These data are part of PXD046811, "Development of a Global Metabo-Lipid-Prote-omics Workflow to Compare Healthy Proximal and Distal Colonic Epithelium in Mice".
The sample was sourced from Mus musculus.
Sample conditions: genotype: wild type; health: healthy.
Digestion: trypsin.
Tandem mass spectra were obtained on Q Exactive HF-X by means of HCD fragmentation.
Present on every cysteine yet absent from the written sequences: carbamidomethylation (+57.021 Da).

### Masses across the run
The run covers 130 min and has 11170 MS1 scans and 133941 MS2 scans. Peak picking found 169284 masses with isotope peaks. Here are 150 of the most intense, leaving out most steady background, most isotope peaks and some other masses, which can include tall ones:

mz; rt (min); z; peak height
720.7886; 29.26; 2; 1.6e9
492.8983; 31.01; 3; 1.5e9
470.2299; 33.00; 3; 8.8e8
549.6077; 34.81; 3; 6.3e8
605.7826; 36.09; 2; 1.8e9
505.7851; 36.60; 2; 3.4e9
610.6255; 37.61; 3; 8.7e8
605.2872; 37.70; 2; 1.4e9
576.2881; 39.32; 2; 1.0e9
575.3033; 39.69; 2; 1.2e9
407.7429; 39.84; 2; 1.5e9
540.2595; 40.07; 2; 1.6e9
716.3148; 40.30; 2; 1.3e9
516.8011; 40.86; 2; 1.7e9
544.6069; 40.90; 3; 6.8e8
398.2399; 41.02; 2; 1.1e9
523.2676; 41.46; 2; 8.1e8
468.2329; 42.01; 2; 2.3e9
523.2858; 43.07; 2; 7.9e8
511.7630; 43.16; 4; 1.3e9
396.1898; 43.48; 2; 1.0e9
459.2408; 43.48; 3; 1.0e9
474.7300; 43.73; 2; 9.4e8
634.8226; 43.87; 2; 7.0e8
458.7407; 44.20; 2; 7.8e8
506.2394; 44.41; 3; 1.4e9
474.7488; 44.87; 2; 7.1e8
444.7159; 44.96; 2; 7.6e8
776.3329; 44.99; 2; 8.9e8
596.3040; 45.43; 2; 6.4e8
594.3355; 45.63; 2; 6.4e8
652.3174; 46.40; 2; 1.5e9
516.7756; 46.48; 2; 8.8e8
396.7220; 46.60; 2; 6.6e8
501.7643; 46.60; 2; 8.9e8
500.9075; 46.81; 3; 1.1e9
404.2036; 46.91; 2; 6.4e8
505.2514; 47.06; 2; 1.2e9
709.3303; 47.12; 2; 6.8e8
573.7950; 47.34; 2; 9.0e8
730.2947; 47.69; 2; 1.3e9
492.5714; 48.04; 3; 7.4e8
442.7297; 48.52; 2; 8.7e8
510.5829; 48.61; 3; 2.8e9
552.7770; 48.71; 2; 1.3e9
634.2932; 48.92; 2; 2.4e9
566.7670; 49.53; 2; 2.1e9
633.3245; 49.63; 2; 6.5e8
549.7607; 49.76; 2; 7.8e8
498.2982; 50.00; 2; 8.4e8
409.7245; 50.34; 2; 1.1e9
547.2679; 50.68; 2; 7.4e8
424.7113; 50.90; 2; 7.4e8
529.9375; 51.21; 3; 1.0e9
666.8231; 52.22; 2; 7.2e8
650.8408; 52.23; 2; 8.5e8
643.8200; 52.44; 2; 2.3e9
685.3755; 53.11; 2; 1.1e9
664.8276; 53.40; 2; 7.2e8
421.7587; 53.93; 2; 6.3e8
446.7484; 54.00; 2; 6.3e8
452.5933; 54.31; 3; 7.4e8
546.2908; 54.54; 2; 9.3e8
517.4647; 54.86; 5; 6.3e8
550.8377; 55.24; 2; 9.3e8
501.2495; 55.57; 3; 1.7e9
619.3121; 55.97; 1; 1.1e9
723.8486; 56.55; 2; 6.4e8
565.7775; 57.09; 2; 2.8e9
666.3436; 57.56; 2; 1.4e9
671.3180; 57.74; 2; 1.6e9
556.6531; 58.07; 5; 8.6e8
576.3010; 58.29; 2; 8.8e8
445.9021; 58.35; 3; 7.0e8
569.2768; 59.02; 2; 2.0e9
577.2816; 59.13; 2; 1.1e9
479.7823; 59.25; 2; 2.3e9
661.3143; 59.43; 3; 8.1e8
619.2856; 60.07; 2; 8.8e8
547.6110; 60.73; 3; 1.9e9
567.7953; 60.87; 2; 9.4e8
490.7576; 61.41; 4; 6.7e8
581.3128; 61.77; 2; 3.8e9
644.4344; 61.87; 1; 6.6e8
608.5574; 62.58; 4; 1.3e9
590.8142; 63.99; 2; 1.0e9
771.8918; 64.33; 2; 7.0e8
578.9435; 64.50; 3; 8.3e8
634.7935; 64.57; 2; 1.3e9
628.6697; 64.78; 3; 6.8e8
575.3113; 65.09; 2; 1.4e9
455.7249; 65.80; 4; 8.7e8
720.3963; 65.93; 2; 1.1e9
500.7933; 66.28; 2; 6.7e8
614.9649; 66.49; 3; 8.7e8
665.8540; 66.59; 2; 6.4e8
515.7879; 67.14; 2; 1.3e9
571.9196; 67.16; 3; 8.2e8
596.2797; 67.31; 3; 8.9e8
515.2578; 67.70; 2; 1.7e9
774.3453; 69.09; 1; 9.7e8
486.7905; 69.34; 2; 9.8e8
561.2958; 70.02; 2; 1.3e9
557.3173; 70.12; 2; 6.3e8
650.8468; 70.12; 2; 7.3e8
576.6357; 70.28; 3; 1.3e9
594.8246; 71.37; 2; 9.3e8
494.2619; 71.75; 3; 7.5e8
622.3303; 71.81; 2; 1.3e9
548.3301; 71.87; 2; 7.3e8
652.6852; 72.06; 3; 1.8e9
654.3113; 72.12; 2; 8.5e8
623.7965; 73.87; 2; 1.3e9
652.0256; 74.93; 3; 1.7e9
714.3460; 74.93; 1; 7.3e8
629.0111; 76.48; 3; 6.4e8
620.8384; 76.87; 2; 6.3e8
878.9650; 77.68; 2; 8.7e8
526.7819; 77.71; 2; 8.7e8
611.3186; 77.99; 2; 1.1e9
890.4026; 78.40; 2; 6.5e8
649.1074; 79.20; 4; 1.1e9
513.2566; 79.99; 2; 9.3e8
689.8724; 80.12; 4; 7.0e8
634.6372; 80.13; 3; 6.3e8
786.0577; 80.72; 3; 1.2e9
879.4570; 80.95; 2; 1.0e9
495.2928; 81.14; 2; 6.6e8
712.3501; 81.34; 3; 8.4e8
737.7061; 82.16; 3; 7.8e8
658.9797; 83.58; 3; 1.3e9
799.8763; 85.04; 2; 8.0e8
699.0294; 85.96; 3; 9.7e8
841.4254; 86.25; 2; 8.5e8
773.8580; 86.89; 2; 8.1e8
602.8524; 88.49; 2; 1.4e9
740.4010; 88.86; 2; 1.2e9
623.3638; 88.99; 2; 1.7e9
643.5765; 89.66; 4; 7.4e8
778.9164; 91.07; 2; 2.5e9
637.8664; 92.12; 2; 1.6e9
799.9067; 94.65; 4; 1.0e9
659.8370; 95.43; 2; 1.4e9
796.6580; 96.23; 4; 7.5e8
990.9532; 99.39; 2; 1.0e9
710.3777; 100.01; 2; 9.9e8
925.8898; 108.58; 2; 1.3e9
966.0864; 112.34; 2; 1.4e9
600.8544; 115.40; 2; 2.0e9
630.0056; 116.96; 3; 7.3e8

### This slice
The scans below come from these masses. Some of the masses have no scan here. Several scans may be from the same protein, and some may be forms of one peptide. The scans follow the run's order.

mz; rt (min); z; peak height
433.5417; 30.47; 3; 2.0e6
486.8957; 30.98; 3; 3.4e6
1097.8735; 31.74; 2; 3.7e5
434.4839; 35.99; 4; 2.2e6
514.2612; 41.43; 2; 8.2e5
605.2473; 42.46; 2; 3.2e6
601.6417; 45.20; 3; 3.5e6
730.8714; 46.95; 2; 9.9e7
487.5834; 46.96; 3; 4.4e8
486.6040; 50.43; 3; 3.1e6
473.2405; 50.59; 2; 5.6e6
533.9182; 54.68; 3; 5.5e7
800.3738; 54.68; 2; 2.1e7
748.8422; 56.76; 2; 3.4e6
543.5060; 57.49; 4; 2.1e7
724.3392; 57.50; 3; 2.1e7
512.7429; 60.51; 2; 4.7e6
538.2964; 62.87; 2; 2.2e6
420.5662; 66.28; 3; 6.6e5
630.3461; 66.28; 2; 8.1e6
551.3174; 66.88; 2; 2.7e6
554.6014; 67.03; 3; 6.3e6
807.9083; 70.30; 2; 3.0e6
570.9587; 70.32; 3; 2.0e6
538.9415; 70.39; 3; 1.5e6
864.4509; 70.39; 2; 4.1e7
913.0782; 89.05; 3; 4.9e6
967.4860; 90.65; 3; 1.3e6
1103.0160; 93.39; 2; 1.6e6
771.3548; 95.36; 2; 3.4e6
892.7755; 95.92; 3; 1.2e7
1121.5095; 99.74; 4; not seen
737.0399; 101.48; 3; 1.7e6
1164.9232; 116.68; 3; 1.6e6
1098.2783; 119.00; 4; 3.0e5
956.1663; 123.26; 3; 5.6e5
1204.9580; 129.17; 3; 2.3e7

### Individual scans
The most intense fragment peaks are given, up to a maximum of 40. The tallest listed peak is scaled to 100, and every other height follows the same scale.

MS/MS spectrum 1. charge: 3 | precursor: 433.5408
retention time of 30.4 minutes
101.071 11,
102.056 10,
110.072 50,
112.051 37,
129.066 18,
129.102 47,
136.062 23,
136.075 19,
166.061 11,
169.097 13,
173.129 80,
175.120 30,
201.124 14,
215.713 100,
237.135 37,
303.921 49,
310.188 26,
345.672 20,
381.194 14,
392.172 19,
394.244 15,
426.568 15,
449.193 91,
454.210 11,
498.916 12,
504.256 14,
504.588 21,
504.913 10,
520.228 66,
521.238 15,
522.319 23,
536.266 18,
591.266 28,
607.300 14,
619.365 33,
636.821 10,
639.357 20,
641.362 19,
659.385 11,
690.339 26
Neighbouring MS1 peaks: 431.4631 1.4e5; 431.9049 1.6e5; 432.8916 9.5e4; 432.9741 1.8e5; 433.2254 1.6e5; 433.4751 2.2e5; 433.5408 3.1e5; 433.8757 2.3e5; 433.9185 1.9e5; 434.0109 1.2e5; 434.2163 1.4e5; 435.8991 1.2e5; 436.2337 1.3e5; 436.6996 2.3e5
Top candidate: VHPAMATAAGGCR 99%
Source protein: Splicing factor 1 (Sf1, F6SRV1)
Peak identities: 110.072 (imm. H) | 175.120 (y1+) | 237.135 (b2+) | 345.672 (b7-H2O++) | 381.194 (b8-H2O++) | 392.172 (y3+) | 449.193 (y4+) | 520.228 (y5+) | 536.266 (b5+) | 591.266 (y6+) | 607.300 (b6+) | 690.339 (b7-H2O+)

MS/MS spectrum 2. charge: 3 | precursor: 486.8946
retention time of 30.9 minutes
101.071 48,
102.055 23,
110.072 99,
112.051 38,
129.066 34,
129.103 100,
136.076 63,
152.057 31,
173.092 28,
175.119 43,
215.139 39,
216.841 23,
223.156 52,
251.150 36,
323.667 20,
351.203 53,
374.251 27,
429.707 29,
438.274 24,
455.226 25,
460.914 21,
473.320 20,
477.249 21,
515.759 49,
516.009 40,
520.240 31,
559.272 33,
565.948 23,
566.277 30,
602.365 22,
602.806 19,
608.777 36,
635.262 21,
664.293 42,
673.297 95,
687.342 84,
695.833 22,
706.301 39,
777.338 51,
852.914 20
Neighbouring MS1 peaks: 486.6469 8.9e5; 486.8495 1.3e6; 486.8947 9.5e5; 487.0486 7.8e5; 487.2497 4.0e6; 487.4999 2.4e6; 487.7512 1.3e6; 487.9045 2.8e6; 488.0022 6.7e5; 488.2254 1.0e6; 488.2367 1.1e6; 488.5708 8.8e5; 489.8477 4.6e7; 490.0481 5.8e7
Top candidate: LEEAE(-h2o)KAADESER 45%; else LEE(-h2o)AEKAADESER 45%
Source protein: Tropomyosin beta chain (Tpm2, P58774) (or a close relative)
Peak identities for the leading candidate: 102.055 (imm. E) | 175.119 (y1+) | 215.139 (a2+) | 520.240 (y4+) | 608.777 (y11++) | 635.262 (y5+) | 664.293 (y12-H2O++) | 673.297 (y12++) | 706.301 (y6+) | 777.338 (y7+)

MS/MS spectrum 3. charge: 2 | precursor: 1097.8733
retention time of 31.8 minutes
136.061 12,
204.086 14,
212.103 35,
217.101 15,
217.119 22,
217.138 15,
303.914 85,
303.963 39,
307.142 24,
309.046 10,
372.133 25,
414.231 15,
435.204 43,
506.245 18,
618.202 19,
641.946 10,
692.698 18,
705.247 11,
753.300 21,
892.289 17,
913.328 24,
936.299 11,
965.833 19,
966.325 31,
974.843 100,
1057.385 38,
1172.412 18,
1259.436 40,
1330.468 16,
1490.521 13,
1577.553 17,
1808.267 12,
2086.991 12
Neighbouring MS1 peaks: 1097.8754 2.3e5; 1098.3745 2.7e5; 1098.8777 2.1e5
Top candidate: MDPNCSCASDGSCSCAGACK 99%
Source protein: Metallothionein-2 (Mt2, P02798)
Peak identities: 212.103 (int(PN)) | 307.142 (y2+) | 372.133 (int(PNC)) | 435.204 (y4+) | 506.245 (y5+) | 618.202 (b5+) | 753.300 (y7+) | 913.328 (y8+) | 936.299 (b8+) | 965.833 (y18-H2O++) | 966.325 (y18-NH3++) | 974.843 (y18++) | 1057.385 (y10+) | 1172.412 (y11+) | 1259.436 (y12+) | 1330.468 (y13+) | 1490.521 (y14+) | 1577.553 (y15+)

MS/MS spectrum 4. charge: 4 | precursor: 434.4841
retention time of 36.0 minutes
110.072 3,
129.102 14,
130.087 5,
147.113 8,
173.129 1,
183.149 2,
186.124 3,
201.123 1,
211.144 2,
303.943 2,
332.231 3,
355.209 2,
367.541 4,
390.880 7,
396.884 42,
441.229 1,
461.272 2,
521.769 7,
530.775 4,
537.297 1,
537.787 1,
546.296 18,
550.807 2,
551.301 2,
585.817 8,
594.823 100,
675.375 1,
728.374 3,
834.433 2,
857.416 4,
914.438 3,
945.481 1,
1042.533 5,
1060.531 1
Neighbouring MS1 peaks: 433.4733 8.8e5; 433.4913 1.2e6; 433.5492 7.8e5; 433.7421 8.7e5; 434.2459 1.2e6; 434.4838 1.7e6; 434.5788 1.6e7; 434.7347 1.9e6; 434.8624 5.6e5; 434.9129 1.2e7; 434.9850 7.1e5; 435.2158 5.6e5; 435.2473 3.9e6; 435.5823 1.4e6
Top candidate: SKHLEELQANHTSLK 60%
Source protein: Coiled-coil domain-containing protein 93 (Ccdc93, Q7TQK5), if the peptide is right
Peak identities: 110.072 (imm. H) | 129.102 (y1-H2O+) | 130.087 (y1-NH3+) | 147.113 (y1+) | 441.229 (y8-NH3++)

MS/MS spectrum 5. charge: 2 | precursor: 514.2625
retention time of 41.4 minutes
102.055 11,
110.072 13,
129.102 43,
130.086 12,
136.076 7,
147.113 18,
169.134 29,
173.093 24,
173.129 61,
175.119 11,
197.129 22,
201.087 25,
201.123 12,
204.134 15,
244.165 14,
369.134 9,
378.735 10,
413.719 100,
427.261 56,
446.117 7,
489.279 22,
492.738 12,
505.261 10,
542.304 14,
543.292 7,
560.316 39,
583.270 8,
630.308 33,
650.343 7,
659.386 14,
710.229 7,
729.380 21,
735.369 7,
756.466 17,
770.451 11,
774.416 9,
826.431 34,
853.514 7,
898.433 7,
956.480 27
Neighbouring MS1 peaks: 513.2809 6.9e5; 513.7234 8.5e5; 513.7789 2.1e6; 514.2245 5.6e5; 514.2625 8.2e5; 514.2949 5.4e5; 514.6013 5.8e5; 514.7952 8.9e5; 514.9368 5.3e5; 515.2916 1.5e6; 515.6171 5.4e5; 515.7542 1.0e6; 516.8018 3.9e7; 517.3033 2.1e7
Top candidate: AEAD(-h2o)VASLNR 60%; else AE(-h2o)ADVASLNR 10%
Source protein: Tropomyosin beta chain (Tpm2, P58774) (or a close relative), if the peptide is right
Peak identities for the leading candidate: 102.055 (imm. E) | 173.093 (a2+) | 175.119 (y1+) | 201.087 (b2+) | 489.279 (y4+) | 505.261 (precursor-H2O++) | 542.304 (y5-H2O+) | 543.292 (y5-NH3+) | 560.316 (y5+) | 659.386 (y6+) | 956.480 (y9+)

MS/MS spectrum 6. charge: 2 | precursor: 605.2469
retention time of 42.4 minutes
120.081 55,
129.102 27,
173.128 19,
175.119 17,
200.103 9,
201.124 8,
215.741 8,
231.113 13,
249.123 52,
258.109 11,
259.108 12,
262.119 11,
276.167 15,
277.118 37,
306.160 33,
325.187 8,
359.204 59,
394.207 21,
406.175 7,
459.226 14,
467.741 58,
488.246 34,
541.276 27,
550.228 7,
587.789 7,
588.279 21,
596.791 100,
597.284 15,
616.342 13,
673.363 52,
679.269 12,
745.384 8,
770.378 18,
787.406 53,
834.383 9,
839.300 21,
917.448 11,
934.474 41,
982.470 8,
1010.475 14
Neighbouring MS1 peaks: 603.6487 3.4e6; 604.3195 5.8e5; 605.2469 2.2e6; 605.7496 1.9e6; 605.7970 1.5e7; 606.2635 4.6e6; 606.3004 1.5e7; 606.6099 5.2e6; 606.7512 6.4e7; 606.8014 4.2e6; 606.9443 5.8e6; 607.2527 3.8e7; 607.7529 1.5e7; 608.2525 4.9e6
Top candidate: EGALCEEN(deam)MR 85%
Source protein: Elongation factor 2 (Eef2, P58252)
Peak identities: 175.119 (y1+) | 258.109 (b3+) | 306.160 (y2+) | 550.228 (y4+) | 679.269 (y5+) | 839.300 (y6+)

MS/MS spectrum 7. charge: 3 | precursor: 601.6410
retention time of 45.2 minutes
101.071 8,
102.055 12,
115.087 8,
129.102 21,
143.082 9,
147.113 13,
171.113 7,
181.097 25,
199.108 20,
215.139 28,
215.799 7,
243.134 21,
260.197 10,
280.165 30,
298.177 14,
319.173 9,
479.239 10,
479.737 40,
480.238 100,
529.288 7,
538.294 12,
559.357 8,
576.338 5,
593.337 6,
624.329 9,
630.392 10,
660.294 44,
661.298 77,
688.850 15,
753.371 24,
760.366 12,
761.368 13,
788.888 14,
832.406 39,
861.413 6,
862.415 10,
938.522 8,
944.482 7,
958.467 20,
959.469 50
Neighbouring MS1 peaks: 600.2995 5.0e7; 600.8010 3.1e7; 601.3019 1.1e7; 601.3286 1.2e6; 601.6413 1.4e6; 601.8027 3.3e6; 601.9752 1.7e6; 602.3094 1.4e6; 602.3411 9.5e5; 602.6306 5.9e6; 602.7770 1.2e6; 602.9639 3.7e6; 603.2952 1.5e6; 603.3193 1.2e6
Top candidate: CKQLEEEQQALQK(carb)K 35%
Source protein: Tropomyosin beta chain (Tpm2, P58774), if the peptide is right
Peak identities: 101.071 (imm. Q) | 102.055 (imm. E) | 129.102 (y1-H2O+) | 147.113 (y1+) | 559.357 (y4+) | 630.392 (y5+)

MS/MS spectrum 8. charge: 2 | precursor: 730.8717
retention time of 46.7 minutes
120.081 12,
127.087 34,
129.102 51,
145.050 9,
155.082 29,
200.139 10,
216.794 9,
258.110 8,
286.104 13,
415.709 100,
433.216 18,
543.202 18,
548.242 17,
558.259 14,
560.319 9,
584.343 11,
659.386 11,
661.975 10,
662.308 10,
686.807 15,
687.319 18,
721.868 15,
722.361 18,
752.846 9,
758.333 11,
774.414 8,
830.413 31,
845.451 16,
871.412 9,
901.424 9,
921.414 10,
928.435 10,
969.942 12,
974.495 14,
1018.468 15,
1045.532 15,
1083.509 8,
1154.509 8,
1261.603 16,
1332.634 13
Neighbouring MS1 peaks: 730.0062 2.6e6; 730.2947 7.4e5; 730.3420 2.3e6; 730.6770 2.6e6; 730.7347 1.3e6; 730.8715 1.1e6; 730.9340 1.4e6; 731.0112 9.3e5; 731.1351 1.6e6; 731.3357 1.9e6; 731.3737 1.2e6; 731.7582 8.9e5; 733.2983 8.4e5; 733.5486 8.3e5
Top candidate: KATDAEADVASLNR 99%
Source protein: Tropomyosin beta chain (Tpm2, P58774) (or a close relative)
Peak identities: 200.139 (b2+) | 560.319 (y5+) | 659.386 (y6+) | 721.868 (precursor-H2O++) | 722.361 (precursor-NH3++) | 774.414 (y7+) | 845.451 (y8+) | 901.424 (b9+) | 974.495 (y9+) | 1045.532 (y10+) | 1261.603 (y12+) | 1332.634 (y13+)

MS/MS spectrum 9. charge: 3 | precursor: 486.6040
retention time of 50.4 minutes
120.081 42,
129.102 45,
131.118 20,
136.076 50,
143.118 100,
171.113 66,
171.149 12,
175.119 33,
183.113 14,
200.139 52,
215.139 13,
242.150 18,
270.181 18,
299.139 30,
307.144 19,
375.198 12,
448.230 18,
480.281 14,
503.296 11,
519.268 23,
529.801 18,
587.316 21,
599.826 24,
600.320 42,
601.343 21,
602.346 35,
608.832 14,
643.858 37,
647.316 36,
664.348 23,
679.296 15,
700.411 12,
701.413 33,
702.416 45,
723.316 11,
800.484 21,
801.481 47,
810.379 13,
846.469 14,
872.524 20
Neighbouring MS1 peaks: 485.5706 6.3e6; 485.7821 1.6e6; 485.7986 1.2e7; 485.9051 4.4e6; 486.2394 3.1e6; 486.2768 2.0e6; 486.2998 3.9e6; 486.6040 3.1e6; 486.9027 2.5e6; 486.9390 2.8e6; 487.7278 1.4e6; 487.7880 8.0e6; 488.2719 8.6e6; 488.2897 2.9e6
Top candidate: LQQEIETLKAER 99%
Source protein: Coiled-coil domain-containing protein 93 (Ccdc93, Q7TQK5)
Peak identities: 175.119 (y1+) | 242.150 (b2+) | 375.198 (y3+) | 480.281 (y8++) | 503.296 (y4+) | 599.826 (y10-H2O++) | 600.320 (y10-NH3++) | 608.832 (y10++) | 664.348 (y11-NH3++) | 846.469 (y7+)

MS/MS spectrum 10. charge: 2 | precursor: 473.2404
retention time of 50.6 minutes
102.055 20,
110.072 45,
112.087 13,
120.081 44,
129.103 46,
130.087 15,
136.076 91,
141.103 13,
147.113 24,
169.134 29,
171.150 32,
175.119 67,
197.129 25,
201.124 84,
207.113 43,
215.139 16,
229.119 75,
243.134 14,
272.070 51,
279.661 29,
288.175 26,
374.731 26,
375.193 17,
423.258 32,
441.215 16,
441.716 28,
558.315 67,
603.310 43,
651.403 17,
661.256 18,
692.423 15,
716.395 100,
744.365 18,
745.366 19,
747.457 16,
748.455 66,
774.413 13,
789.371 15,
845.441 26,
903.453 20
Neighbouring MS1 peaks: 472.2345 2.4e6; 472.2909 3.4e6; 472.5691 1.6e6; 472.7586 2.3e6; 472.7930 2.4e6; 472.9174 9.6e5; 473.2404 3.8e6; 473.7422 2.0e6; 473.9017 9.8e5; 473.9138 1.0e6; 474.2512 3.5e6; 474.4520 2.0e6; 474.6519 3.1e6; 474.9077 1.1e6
Top candidate: no confident match

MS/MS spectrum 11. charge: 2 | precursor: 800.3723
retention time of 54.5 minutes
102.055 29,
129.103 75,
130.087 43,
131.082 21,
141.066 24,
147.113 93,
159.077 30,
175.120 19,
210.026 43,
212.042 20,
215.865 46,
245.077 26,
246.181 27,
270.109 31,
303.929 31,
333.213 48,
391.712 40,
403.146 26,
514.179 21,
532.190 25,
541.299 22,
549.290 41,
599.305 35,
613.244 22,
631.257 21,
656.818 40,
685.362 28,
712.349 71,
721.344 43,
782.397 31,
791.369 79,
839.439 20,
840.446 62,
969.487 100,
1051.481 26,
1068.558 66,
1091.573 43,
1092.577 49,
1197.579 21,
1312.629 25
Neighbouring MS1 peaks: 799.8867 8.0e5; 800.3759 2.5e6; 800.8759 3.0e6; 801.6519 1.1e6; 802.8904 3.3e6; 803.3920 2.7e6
Top candidate: GTEDEVEKYSESVK 99%
Source protein: Tropomyosin beta chain (Tpm2, P58774)
Peak identities: 102.055 (imm. E) | 129.103 (y1-H2O+) | 130.087 (y1-NH3+) | 131.082 (a2+) | 141.066 (b2-H2O+) | 147.113 (y1+) | 159.077 (b2+) | 245.077 (int(ED)) | 246.181 (y2+) | 270.109 (b3-H2O+) | 333.213 (y3+) | 403.146 (b4+) | 514.179 (b5-H2O+) | 532.190 (b5+) | 549.290 (y5+) | 599.305 (y10++) | 613.244 (b6-H2O+) | 631.257 (b6+) | 656.818 (y11++) | 712.349 (y6+) | 721.344 (y12++) | 791.369 (precursor-H2O++) | 840.446 (y7+) | 969.487 (y8+) | 1068.558 (y9+) | 1312.629 (y11+)

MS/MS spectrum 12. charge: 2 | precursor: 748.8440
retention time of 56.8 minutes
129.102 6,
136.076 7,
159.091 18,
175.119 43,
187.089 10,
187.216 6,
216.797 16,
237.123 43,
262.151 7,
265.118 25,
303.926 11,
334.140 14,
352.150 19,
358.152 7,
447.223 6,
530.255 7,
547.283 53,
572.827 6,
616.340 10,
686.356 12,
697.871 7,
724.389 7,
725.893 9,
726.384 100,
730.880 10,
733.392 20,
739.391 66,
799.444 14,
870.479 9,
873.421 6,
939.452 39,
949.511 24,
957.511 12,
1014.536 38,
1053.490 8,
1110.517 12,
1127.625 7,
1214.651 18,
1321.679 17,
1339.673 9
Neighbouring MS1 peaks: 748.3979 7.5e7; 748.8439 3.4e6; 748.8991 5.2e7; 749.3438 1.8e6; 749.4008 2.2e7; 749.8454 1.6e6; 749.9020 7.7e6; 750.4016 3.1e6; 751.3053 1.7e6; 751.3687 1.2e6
Top candidate: EAWGNPSSSYVSGR 90%
Source protein: Selenocysteine lyase (Scly, Q9JLI6)
Peak identities: 136.076 (imm. Y) | 159.091 (imm. W) | 175.119 (y1+) | 939.452 (y9+) | 1053.490 (y10+) | 1110.517 (y11+)

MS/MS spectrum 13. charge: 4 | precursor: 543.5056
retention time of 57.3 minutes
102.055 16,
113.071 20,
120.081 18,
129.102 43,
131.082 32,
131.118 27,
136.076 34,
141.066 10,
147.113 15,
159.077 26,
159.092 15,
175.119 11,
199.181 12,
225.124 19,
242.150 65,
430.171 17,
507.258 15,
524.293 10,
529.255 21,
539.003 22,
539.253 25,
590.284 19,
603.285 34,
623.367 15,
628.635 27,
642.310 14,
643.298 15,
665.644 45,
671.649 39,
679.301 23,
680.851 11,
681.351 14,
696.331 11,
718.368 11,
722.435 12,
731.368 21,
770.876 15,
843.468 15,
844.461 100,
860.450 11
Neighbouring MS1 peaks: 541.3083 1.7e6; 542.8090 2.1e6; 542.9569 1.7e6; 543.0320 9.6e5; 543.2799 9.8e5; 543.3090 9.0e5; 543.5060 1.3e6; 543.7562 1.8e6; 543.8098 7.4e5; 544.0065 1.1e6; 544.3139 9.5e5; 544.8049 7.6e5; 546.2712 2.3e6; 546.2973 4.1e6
Top candidate: GTEDEVEKYSESVKDAQEK 90%
Source protein: Tropomyosin beta chain (Tpm2, P58774)
Peak identities: 102.055 (imm. E) | 129.102 (y1-H2O+) | 131.082 (a2+) | 136.076 (imm. Y) | 141.066 (b2-H2O+) | 147.113 (y1+) | 159.077 (b2+) | 539.003 (precursor-H2O++++) | 539.253 (precursor-NH3++++) | 590.284 (y5+) | 628.635 (y16+++) | 642.310 (y11++) | 671.649 (y17+++) | 718.368 (y6+) | 770.876 (y13++)

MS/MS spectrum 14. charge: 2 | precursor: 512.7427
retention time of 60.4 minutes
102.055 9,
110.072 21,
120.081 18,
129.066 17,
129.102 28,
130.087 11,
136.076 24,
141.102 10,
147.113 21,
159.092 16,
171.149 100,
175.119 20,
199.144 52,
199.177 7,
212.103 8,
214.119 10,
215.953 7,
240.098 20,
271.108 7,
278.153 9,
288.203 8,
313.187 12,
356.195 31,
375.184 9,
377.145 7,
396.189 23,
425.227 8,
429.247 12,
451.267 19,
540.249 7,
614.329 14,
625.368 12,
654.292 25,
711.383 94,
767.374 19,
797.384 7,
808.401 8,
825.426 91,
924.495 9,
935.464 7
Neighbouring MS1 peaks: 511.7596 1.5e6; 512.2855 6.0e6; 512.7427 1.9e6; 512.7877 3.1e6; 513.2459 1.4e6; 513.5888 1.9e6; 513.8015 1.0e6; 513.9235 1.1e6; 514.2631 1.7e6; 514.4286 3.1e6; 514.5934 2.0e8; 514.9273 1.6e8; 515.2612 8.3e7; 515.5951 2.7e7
Top candidate: QNIFDEMK 90%
Source protein: Ubiquitin carboxyl-terminal hydrolase 47 (Usp47, Q8BY87)
Peak identities: 102.055 (imm. E) | 120.081 (imm. F) | 129.102 (y1-H2O+) | 130.087 (y1-NH3+) | 147.113 (y1+) | 278.153 (y2+) | 356.195 (b3+)
Apparently also in the isolation window: VVNPYYLR, charge 2, m/z 512.29; its peaks: 175.119 (y1+) | 199.144 (b2+) | 288.203 (y2+) | 313.187 (b3+) | 451.267 (y3+) | 614.329 (y4+) | 711.383 (y5+) | 825.426 (y6+) | 924.495 (y7+)

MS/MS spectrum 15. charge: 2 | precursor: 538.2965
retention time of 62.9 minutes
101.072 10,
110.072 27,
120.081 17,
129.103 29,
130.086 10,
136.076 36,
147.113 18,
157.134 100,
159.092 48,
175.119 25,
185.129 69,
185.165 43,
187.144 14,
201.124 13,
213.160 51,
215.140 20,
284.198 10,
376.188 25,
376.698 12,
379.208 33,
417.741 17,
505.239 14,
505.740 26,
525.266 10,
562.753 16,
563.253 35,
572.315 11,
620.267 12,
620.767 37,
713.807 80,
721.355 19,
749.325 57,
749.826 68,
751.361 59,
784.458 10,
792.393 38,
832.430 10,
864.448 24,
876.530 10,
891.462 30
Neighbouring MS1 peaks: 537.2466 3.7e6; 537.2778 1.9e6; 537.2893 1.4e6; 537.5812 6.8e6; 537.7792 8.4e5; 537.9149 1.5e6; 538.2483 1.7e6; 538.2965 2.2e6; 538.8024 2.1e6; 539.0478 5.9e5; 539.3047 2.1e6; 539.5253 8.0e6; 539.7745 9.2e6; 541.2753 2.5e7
Top candidate: ALVAMNESLK 90%
Source protein: Coiled-coil domain-containing protein 93 (Ccdc93, Q7TQK5)
Peak identities: 129.103 (y1-H2O+) | 130.086 (y1-NH3+) | 147.113 (y1+) | 157.134 (a2+) | 185.129 (b2+) | 284.198 (b3+) | 721.355 (y6+) | 792.393 (y7+) | 891.462 (y8+)

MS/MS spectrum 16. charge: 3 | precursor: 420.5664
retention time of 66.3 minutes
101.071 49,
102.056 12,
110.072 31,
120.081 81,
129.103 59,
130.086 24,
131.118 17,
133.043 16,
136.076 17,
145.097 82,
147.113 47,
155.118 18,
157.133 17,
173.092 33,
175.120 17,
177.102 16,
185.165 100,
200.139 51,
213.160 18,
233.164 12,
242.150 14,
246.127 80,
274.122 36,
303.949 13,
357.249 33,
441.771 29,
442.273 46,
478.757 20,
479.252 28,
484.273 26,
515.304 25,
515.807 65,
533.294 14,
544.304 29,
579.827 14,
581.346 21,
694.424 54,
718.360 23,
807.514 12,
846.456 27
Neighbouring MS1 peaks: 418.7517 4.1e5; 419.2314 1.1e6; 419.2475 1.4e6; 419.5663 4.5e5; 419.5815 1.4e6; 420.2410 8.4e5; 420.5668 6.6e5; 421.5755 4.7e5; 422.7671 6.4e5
Top candidate: TALQKLEEAEK 99%
Source protein: Tropomyosin beta chain (Tpm2, P58774) (or a close relative)
Peak identities: 101.071 (imm. Q) | 102.056 (imm. E) | 129.103 (y1-H2O+) | 130.086 (y1-NH3+) | 145.097 (a2+) | 147.113 (y1+) | 173.092 (b2+) | 478.757 (y8-H2O++) | 479.252 (y8-NH3++) | 544.304 (y9++) | 579.827 (y10++) | 718.360 (y6+) | 846.456 (y7+)

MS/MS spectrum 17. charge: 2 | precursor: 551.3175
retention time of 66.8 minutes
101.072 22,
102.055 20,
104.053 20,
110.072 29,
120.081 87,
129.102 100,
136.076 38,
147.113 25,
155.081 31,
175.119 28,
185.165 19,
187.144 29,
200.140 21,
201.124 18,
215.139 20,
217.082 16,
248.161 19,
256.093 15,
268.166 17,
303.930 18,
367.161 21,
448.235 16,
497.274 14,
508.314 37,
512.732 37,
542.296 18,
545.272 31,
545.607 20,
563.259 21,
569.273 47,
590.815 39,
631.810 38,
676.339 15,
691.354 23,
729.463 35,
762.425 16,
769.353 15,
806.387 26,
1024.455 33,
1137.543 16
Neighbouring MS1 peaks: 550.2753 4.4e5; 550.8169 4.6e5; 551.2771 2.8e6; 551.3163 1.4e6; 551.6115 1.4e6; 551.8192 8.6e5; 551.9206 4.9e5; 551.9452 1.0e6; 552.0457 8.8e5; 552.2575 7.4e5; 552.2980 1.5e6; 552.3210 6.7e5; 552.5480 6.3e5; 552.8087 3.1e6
Top candidate: GSEVTLLVQR 60%; else IRRIDCLR 20%
Source protein: Membrane-associated guanylate kinase, WW and PDZ domain-containing protein 1 (Magi1, Q6RHR9), if the peptide is right
Peak identities for the leading candidate: 101.072 (imm. Q) | 102.055 (imm. E) | 175.119 (y1+) | 256.093 (b3-H2O+) | 729.463 (y6+)

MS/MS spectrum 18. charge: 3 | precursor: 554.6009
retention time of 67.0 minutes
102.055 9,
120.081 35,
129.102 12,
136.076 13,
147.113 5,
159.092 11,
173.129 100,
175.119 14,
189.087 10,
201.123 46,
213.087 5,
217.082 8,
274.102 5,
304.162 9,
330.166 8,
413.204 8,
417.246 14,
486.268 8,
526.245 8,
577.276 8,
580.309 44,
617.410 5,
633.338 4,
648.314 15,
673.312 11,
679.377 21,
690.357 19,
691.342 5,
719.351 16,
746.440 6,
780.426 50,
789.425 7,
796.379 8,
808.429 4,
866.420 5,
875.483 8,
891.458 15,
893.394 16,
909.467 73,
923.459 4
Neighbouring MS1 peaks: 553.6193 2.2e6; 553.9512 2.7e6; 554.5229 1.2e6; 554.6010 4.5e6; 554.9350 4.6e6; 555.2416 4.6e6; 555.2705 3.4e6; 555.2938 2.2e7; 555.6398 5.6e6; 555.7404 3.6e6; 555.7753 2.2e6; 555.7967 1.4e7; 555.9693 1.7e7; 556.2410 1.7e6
Top candidate: LSHAVGCAFAACLER 99%
Source protein: Protein numb homolog (Numb, Q9QZS3) (or a close relative)
Peak identities: 102.055 (imm. E) | 120.081 (imm. F) | 173.129 (a2+) | 175.119 (y1+) | 201.123 (b2+) | 304.162 (y2+) | 417.246 (y3+) | 577.276 (y4+) | 648.314 (y5+) | 719.351 (y6+) | 796.379 (b8+) | 866.420 (y7+)

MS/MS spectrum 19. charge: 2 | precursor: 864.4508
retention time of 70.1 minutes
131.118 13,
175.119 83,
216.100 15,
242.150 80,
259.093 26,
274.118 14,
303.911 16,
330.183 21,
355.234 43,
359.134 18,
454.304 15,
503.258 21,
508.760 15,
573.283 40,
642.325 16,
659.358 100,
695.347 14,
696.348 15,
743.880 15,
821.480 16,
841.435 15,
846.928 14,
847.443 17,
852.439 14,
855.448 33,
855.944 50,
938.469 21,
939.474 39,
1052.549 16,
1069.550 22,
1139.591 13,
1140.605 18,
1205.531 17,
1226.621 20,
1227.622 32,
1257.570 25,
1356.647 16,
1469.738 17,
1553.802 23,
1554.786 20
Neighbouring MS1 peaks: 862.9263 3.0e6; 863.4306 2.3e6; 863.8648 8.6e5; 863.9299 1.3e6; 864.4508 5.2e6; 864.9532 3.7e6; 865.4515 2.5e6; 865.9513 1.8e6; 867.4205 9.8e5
Top candidate: IQLVEEELDRAQER 99%
Source protein: Tropomyosin beta chain (Tpm2, P58774) (or a close relative)
Peak identities: 175.119 (y1+) | 242.150 (b2+) | 259.093 (int(EE)) | 355.234 (b3+) | 454.304 (b4+) | 503.258 (y4+) | 508.760 (y8++) | 573.283 (y9++) | 642.325 (y5-NH3+) | 659.358 (y5+) | 743.880 (y12++) | 841.435 (b7+) | 855.448 (precursor-H2O++) | 855.944 (precursor-NH3++) | 1069.550 (b9+) | 1257.570 (y10-NH3+) | 1356.647 (y11-NH3+) | 1469.738 (y12-NH3+) | 1553.802 (b13+)

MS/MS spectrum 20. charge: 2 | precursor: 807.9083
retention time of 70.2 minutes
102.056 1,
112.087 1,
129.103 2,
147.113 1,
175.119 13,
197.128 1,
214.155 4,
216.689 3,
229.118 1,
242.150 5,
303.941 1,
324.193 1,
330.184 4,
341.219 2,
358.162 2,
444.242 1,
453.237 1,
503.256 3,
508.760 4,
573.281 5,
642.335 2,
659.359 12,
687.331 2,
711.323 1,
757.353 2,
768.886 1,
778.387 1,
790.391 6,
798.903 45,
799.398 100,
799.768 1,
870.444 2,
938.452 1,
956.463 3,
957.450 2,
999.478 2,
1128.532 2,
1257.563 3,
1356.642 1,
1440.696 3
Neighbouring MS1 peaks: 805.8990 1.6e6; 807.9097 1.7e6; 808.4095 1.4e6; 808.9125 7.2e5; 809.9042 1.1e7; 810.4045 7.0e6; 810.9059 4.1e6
Compared with scan 19, this peptide measures about 113.08 Da lighter. The peaks in common include scan 19's y1+, y4+, y5+, y8++ and y9++. Moved by the same mass, divided by the ion's charge: scan 19's b3+ to 242.150 (b2+ here), b4+ to 341.219 (b3+ here), b9+ to 956.463 (b8+ here), b13+ to 1440.696 (b12+ here), y12++ to 687.331 (y11++ here).
Top candidate: QLVEEELDRAQER 99%
Source protein: Tropomyosin beta chain (Tpm2, P58774) (or a close relative)
Peak identities: 102.056 (imm. E) | 112.087 (imm. R-NH3) | 175.119 (y1+) | 214.155 (a2+) | 229.118 (int(VE)) | 242.150 (b2+) | 324.193 (b3-NH3+) | 341.219 (b3+) | 358.162 (int(VEE)) | 444.242 (y7++) | 453.237 (b4-NH3+) | 503.256 (y4+) | 508.760 (y8++) | 573.281 (y9++) | 642.335 (y5-NH3+) | 659.359 (y5+) | 687.331 (y11++) | 711.323 (b6-NH3+) | 757.353 (y6-NH3+) | 798.903 (precursor-H2O++) | 799.398 (precursor-NH3++) | 870.444 (y7-NH3+) | 938.452 (b8-H2O+) | 956.463 (b8+) | 999.478 (y8-NH3+) | 1128.532 (y9-NH3+) | 1257.563 (y10-NH3+) | 1356.642 (y11-NH3+) | 1440.696 (b12+)

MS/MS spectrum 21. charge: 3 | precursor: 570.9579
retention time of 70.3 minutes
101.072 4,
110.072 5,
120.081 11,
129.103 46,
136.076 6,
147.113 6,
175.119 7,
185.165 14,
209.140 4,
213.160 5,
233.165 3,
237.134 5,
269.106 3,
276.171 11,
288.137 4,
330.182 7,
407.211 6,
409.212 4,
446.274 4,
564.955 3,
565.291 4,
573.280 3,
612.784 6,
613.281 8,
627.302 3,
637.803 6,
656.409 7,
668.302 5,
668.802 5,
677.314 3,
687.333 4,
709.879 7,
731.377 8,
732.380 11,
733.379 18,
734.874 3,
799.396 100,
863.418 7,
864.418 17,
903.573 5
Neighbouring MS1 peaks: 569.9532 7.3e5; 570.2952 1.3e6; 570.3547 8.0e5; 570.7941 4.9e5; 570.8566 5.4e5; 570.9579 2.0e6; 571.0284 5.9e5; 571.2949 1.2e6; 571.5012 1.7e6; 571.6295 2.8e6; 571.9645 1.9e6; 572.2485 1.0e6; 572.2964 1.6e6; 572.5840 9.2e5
Top candidate: IQ(-nh3)LVEEELDRAQER 40%
Source protein: Tropomyosin beta chain (Tpm2, P58774) (or a close relative), if the peptide is right
Peak identities: 101.072 (imm. Q) | 175.119 (y1+) | 330.182 (y5++) | 564.955 (precursor-H2O+++) | 565.291 (precursor-NH3+++) | 573.280 (y9++) | 637.803 (y10++) | 687.333 (y11++) | 734.874 (y12-H2O++) | 799.396 (y13++)

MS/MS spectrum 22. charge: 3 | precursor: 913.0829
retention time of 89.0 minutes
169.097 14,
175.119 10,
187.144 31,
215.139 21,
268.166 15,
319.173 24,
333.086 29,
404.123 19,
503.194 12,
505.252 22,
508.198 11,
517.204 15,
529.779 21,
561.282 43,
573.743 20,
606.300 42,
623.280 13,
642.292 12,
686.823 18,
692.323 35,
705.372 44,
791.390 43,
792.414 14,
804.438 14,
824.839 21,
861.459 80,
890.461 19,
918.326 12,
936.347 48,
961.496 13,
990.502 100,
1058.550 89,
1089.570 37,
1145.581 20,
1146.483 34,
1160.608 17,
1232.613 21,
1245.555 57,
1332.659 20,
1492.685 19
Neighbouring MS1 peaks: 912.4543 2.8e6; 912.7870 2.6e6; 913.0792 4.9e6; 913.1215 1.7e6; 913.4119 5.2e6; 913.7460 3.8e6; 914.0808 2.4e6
Top candidate: DTCRGDSGSPLVCGDAVEGVVTWGSR 99%
Source protein: Complement factor D (Cfd, P03953)
Peak identities: 175.119 (y1+) | 319.173 (y3+) | 333.086 (int(CGD)) | 404.123 (int(CGDA)) | 505.252 (y4+) | 508.198 (b10-H2O++) | 517.204 (b10++) | 573.743 (b11++) | 606.300 (y5+) | 623.280 (b12++) | 642.292 (int(PLVCGD)) | 705.372 (y6+) | 804.438 (y7+) | 824.839 (b16++) | 861.459 (y8+) | 936.347 (b9+) | 990.502 (y9+) | 1089.570 (y10+) | 1146.483 (b11+) | 1160.608 (y11+) | 1245.555 (b12+) | 1332.659 (y13+) | 1492.685 (y14+)
Apparently also in the isolation window: TITSQWKEEDATLSSPAVVMPTMGR, charge 3, m/z 912.45; its peaks: 215.139 (b2+) | 561.282 (y5+) | 692.323 (y6+) | 791.390 (y7+) | 890.461 (y8+) | 961.496 (y9+) | 1058.550 (y10+) | 1145.581 (y11+) | 1232.613 (y12+)

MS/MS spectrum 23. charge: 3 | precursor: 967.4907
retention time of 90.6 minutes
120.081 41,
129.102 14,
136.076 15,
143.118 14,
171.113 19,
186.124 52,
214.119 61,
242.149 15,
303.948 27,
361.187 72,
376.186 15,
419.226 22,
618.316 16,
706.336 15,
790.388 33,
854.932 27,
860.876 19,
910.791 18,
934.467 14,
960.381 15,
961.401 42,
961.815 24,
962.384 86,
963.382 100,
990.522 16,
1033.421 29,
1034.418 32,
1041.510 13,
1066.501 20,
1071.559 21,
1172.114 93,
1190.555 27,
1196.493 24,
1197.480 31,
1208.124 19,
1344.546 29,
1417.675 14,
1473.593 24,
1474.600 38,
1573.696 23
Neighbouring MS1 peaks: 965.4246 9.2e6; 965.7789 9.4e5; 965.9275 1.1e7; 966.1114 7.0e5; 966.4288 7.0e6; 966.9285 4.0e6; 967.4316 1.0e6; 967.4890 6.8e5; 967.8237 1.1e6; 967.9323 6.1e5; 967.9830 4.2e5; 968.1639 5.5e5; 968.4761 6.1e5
Top candidate: VANDSAPEHALRPGFLSTFALATDQGSK 60%
Source protein: Ragulator complex protein LAMTOR3 (Lamtor3, O88653), if the peptide is right
Peak identities: 120.081 (imm. F) | 129.102 (y1-H2O+) | 143.118 (a2+) | 171.113 (b2+) | 419.226 (y4+) | 706.336 (y7+) | 910.791 (y26+++) | 934.467 (y27+++) | 961.815 (precursor-NH3+++) | 990.522 (y19++) | 1041.510 (b20++) | 1172.114 (y22++)

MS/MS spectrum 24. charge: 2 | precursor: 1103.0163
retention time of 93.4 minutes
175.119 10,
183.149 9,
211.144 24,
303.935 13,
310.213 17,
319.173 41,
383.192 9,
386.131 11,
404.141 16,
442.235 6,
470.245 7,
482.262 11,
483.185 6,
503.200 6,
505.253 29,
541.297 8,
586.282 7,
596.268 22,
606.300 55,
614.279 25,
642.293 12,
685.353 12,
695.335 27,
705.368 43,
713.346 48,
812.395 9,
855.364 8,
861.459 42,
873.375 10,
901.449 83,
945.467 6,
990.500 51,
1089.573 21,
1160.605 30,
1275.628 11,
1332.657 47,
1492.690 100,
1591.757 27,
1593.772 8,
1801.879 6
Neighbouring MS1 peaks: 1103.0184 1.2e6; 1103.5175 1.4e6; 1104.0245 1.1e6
Relative to scan 22, this peptide measures about 532.21 Da lighter. The peaks in common include that scan's y5+, y6+, y8+, y9+, y10+, y11+, y13+ and y14+. Moved by the same mass: scan 22's b9+ to 404.141 (b5+ here), b11+ to 614.279 (b7+ here), b12+ to 713.346 (b8+ here).
Top candidate: GDSGSPLVCGDAVEGVVTWGSR 99%
Source protein: Complement factor D (Cfd, P03953)
Peak identities: 175.119 (y1+) | 183.149 (int(PL-CO)) | 211.144 (int(PL)) | 310.213 (int(PLV)) | 319.173 (y3+) | 386.131 (b5-H2O+) | 404.141 (b5+) | 470.245 (int(PLVC)) | 483.185 (b6-H2O+) | 505.253 (y4+) | 586.282 (a7+) | 596.268 (b7-H2O+) | 606.300 (y5+) | 614.279 (b7+) | 642.293 (int(PLVCGD)) | 685.353 (a8+) | 695.335 (b8-H2O+) | 705.368 (y6+) | 713.346 (b8+) | 855.364 (b9-H2O+) | 861.459 (y8+) | 873.375 (b9+) | 901.449 (y17++) | 990.500 (y9+) | 1089.573 (y10+) | 1160.605 (y11+) | 1275.628 (y12+) | 1332.657 (y13+) | 1492.690 (y14+) | 1591.757 (y15+) | 1801.879 (y17+)

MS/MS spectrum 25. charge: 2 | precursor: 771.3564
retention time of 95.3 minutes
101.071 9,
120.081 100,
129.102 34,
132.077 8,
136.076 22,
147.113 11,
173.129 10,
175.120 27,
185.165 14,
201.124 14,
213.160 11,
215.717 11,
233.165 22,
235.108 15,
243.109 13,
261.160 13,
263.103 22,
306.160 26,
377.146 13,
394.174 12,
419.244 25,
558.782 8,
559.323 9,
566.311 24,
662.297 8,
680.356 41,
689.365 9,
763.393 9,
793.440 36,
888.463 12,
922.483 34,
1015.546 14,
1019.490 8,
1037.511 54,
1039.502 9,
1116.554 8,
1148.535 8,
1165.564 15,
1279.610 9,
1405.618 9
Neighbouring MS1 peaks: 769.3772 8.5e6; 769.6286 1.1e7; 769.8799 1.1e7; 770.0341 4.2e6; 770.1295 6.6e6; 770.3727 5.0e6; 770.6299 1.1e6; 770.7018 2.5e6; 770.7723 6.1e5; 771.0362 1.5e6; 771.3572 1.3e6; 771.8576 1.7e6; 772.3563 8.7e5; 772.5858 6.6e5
Top candidate: FDNQDELNFLMR 99%
Source protein: C-type lectin domain family 2 member D (Clec2d, Q91V08)
Peak identities: 101.071 (imm. Q) | 120.081 (imm. F) | 175.120 (y1+) | 233.165 (int(FL-CO)) | 235.108 (a2+) | 243.109 (int(NQ)) | 261.160 (int(FL)) | 263.103 (b2+) | 306.160 (y2+) | 377.146 (b3+) | 419.244 (y3+) | 566.311 (y4+) | 680.356 (y5+) | 793.440 (y6+) | 922.483 (y7+) | 1019.490 (y8-H2O+) | 1037.511 (y8+) | 1148.535 (y9-NH3+) | 1165.564 (y9+) | 1279.610 (y10+)

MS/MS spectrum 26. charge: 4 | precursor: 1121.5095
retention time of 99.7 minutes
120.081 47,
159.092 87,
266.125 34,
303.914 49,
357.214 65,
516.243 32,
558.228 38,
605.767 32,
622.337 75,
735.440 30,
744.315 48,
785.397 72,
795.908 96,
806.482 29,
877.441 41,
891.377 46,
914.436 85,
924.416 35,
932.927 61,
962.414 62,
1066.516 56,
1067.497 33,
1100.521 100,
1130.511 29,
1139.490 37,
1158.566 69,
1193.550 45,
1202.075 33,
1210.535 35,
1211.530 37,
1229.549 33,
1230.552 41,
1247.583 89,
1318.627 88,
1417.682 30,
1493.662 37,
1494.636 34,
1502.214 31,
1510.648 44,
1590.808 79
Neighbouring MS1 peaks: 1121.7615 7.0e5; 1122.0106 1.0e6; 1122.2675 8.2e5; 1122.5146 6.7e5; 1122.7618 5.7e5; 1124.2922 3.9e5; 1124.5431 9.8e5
Top candidate: QAHSQDVNCVAWNPKEPGLLASCSDDGEVAFWEYHQPAGL 90%
Source protein: Probable cytosolic iron-sulfur protein assembly protein CIAO1 (Ciao1, Q99KN2)
Peak identities: 120.081 (imm. F) | 159.092 (imm. W) | 266.125 (int(HQ)) | 357.214 (y4+) | 558.228 (int(EYHQ)) | 605.767 (b11++) | 622.337 (y6+) | 785.397 (y7+) | 914.436 (y8+) | 924.416 (b16-NH3++) | 932.927 (b16++) | 1066.516 (b19++) | 1100.521 (y9+) | 1139.490 (b10+) | 1158.566 (b21++) | 1193.550 (b22-NH3++) | 1202.075 (b22++) | 1210.535 (b11+) | 1211.530 (b11+ M+1) | 1230.552 (y10-NH3+) | 1247.583 (y10+) | 1318.627 (y11+) | 1417.682 (y12+) | 1510.648 (b13+)

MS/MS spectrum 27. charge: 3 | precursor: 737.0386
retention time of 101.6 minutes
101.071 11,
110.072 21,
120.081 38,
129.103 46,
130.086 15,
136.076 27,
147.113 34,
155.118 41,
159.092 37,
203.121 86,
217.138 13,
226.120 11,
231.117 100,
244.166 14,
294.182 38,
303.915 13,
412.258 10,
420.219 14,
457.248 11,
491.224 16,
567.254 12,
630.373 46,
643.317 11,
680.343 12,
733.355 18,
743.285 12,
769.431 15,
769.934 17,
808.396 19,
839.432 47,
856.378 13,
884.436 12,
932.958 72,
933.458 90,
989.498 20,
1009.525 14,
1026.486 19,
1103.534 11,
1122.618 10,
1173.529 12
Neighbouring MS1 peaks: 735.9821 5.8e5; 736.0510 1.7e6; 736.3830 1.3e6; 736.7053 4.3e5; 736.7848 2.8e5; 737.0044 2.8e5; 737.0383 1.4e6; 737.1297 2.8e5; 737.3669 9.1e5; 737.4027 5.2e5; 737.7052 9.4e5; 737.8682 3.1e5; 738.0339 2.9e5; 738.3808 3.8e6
Top candidate: unassigned

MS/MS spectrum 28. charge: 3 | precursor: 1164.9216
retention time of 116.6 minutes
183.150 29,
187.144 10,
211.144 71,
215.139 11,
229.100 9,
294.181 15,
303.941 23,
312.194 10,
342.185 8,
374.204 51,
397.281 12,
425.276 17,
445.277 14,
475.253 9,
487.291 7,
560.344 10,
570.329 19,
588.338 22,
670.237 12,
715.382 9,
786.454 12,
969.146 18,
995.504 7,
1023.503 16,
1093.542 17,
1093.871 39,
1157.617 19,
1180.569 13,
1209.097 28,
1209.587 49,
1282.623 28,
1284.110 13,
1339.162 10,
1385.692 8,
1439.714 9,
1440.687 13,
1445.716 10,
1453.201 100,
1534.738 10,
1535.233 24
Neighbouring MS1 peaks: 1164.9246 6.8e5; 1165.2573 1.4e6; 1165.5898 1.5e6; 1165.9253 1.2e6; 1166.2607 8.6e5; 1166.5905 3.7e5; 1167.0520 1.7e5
Top candidate: LTPLYPMLFGGGQEWNFRPGTENTPMIAGLGK 90%
Source protein: a variant or close relative of Selenocysteine lyase (Scly, Q9JLI6)
Peak identities: 183.150 (int(PL-CO)) | 187.144 (a2+) | 211.144 (int(PL)) | 215.139 (b2+) | 229.100 (int(PM)) | 294.181 (b3-H2O+) | 312.194 (b3+) | 342.185 (int(PML)) | 374.204 (int(PLY)) | 397.281 (a4+) | 425.276 (b4+) | 445.277 (y5+) | 475.253 (int(TPLY)) | 560.344 (a5+) | 570.329 (b5-H2O+) | 588.338 (b5+) | 715.382 (int(PLYPML)) | 786.454 (y8+) | 1093.542 (y30+++) | 1093.871 (y30+++ M+1) | 1180.569 (y22++) | 1209.097 (y23++) | 1282.623 (y24++) | 1339.162 (y25++) | 1453.201 (y27++) | 1534.738 (y28++) | 1535.233 (y28++ M+1)

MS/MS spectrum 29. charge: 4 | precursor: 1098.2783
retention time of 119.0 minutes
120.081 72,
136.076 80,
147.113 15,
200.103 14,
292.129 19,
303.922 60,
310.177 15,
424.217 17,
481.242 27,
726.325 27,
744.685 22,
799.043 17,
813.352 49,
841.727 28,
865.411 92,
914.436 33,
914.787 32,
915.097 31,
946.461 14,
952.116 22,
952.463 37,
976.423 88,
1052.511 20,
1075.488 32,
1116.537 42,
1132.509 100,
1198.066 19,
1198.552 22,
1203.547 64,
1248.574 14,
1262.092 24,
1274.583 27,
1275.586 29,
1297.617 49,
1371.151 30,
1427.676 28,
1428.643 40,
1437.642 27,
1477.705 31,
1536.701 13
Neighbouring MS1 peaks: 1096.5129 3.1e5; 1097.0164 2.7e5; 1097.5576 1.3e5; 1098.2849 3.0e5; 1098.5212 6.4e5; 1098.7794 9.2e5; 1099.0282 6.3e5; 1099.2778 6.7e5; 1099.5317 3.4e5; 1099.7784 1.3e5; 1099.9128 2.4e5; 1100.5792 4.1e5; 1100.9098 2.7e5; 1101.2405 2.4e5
Top candidate: AQDPDQLRQHALAEGLTEEEYQAFLVYAAGVYSNMGNYK 99%
Source protein: Dipeptidyl peptidase 3 (Dpp3, Q99KK7)
Peak identities: 120.081 (imm. F) | 136.076 (imm. Y) | 147.113 (y1+) | 200.103 (b2+) | 292.129 (int(YQ)) | 310.177 (y2+) | 424.217 (y3+) | 481.242 (y4+) | 726.325 (y6+) | 744.685 (b20+++) | 799.043 (b21+++) | 813.352 (y7+) | 841.727 (b22+++) | 865.411 (b23+++) | 914.436 (b24+++) | 952.116 (b25+++) | 976.423 (y8+) | 1052.511 (b9+) | 1075.488 (y9+) | 1116.537 (b20++) | 1132.509 (y10+) | 1198.066 (b21++) | 1203.547 (y11+) | 1262.092 (b22++) | 1274.583 (y12+) | 1275.586 (y12+ M+1) | 1297.617 (b23++) | 1371.151 (b24++) | 1427.676 (b25++) | 1437.642 (y13+) | 1536.701 (y14+)

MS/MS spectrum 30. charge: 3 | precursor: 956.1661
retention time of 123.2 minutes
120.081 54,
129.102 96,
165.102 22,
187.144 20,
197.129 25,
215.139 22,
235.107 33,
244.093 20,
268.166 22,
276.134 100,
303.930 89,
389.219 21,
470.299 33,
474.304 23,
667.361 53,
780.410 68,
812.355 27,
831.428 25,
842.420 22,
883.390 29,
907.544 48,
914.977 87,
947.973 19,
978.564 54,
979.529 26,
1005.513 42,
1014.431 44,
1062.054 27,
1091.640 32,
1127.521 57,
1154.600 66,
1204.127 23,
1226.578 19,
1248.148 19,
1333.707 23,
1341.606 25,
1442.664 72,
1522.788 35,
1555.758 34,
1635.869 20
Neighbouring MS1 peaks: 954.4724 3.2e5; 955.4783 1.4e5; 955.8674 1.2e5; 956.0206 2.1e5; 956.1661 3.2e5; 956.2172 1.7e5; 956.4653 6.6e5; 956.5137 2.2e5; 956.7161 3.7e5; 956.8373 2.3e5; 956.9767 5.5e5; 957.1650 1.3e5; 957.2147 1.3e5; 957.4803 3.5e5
Top candidate: LTASSVGQIVGLCSEEIKQIVSEYAGK 60%
Source protein: Coiled-coil domain-containing protein 93 (Ccdc93, Q7TQK5), if the peptide is right
Peak identities: 129.102 (y1-H2O+) | 187.144 (a2+) | 197.129 (b2-H2O+) | 215.139 (b2+) | 268.166 (b3-H2O+) | 1005.513 (y18++) | 1062.054 (y19++) | 1154.600 (y21++) | 1204.127 (y22++)
Apparently also in the isolation window: DLKITDVIMAFQAMCR, charge 2, m/z 956.48; its peaks: 470.299 (b4+) | 812.355 (y6+) | 883.390 (y7+) | 1014.431 (y8+) | 1127.521 (y9+) | 1226.578 (y10+) | 1341.606 (y11+) | 1442.664 (y12+)

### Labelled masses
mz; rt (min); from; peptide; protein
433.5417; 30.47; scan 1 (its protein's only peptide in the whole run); VHPAMATAAGGCR; Sf1 (rests on one peptide)
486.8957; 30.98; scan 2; LEEAE(-h2o)KAADESER (site uncertain); Tpm2 (or a close relative)
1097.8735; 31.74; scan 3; MDPNCSCASDGSCSCAGACK; Mt2
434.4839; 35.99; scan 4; SKHLEELQANHTSLK (uncertain); Ccdc93, if the peptide is right
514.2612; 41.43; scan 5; AEAD(-h2o)VASLNR (uncertain); Tpm2 (or a close relative), if the peptide is right
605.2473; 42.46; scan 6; EGALCEEN(deam)MR; Eef2
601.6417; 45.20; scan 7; CKQLEEEQQALQK(carb)K (only a guess); Tpm2, if the peptide is right
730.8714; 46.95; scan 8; KATDAEADVASLNR; Tpm2 (or a close relative)
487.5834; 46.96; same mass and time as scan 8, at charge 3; KATDAEADVASLNR; Tpm2 (or a close relative)
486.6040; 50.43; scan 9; LQQEIETLKAER; Ccdc93
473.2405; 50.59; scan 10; unassigned; -
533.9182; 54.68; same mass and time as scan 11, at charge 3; GTEDEVEKYSESVK; Tpm2
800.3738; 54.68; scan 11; GTEDEVEKYSESVK; Tpm2
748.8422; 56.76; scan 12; EAWGNPSSSYVSGR; Scly
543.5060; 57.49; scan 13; GTEDEVEKYSESVKDAQEK; Tpm2
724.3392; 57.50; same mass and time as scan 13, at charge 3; GTEDEVEKYSESVKDAQEK; Tpm2
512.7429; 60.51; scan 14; QNIFDEMK; Usp47
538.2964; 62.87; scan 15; ALVAMNESLK; Ccdc93
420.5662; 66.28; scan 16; TALQKLEEAEK; Tpm2 (or a close relative)
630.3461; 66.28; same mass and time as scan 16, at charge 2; TALQKLEEAEK; Tpm2 (or a close relative)
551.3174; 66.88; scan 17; GSEVTLLVQR (uncertain); Magi1, if the peptide is right
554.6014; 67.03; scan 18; LSHAVGCAFAACLER; Numb (or a close relative)
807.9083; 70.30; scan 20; QLVEEELDRAQER; Tpm2 (or a close relative)
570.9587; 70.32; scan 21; IQ(-nh3)LVEEELDRAQER (only a guess); Tpm2 (or a close relative), if the peptide is right
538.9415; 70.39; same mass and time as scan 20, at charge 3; QLVEEELDRAQER; Tpm2 (or a close relative)
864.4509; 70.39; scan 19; IQLVEEELDRAQER; Tpm2 (or a close relative)
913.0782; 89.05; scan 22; DTCRGDSGSPLVCGDAVEGVVTWGSR; Cfd
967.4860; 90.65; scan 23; VANDSAPEHALRPGFLSTFALATDQGSK (uncertain); Lamtor3, if the peptide is right
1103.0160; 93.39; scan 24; GDSGSPLVCGDAVEGVVTWGSR; Cfd
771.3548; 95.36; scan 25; FDNQDELNFLMR; Clec2d
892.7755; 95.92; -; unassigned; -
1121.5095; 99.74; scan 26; QAHSQDVNCVAWNPKEPGLLASCSDDGEVAFWEYHQPAGL; Ciao1
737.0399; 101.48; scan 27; unassigned; -
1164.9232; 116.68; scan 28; LTPLYPMLFGGGQEWNFRPGTENTPMIAGLGK; a variant or close relative of Scly
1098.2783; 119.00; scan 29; AQDPDQLRQHALAEGLTEEEYQAFLVYAAGVYSNMGNYK; Dpp3
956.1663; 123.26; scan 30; LTASSVGQIVGLCSEEIKQIVSEYAGK (uncertain); Ccdc93, if the peptide is right
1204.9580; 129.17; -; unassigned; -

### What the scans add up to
- Scans 2, 8, 11, 13, 16, 19 and 20: 7 peptides of Tropomyosin beta chain (Tpm2, P58774). These scans cover residues 52-70, 77-90, 92-105 and 108-125 of its 284 residues. 5 of the peptides could also come from a close relative. Scans 5, 7 and 21 may belong here too.
- Scans 9 and 15: 2 peptides of Coiled-coil domain-containing protein 93 (Ccdc93, Q7TQK5). These scans cover residues 388-397 and 414-425 of its 629 residues. Scans 4 and 30 may belong here too.
- Scans 12 and 28: 2 peptides of Selenocysteine lyase (Scly, Q9JLI6) or of its close relatives.
- Scans 22 and 24: 2 peptides of Complement factor D (Cfd, P03953). These scans cover residues 203-228 of its 259 residues.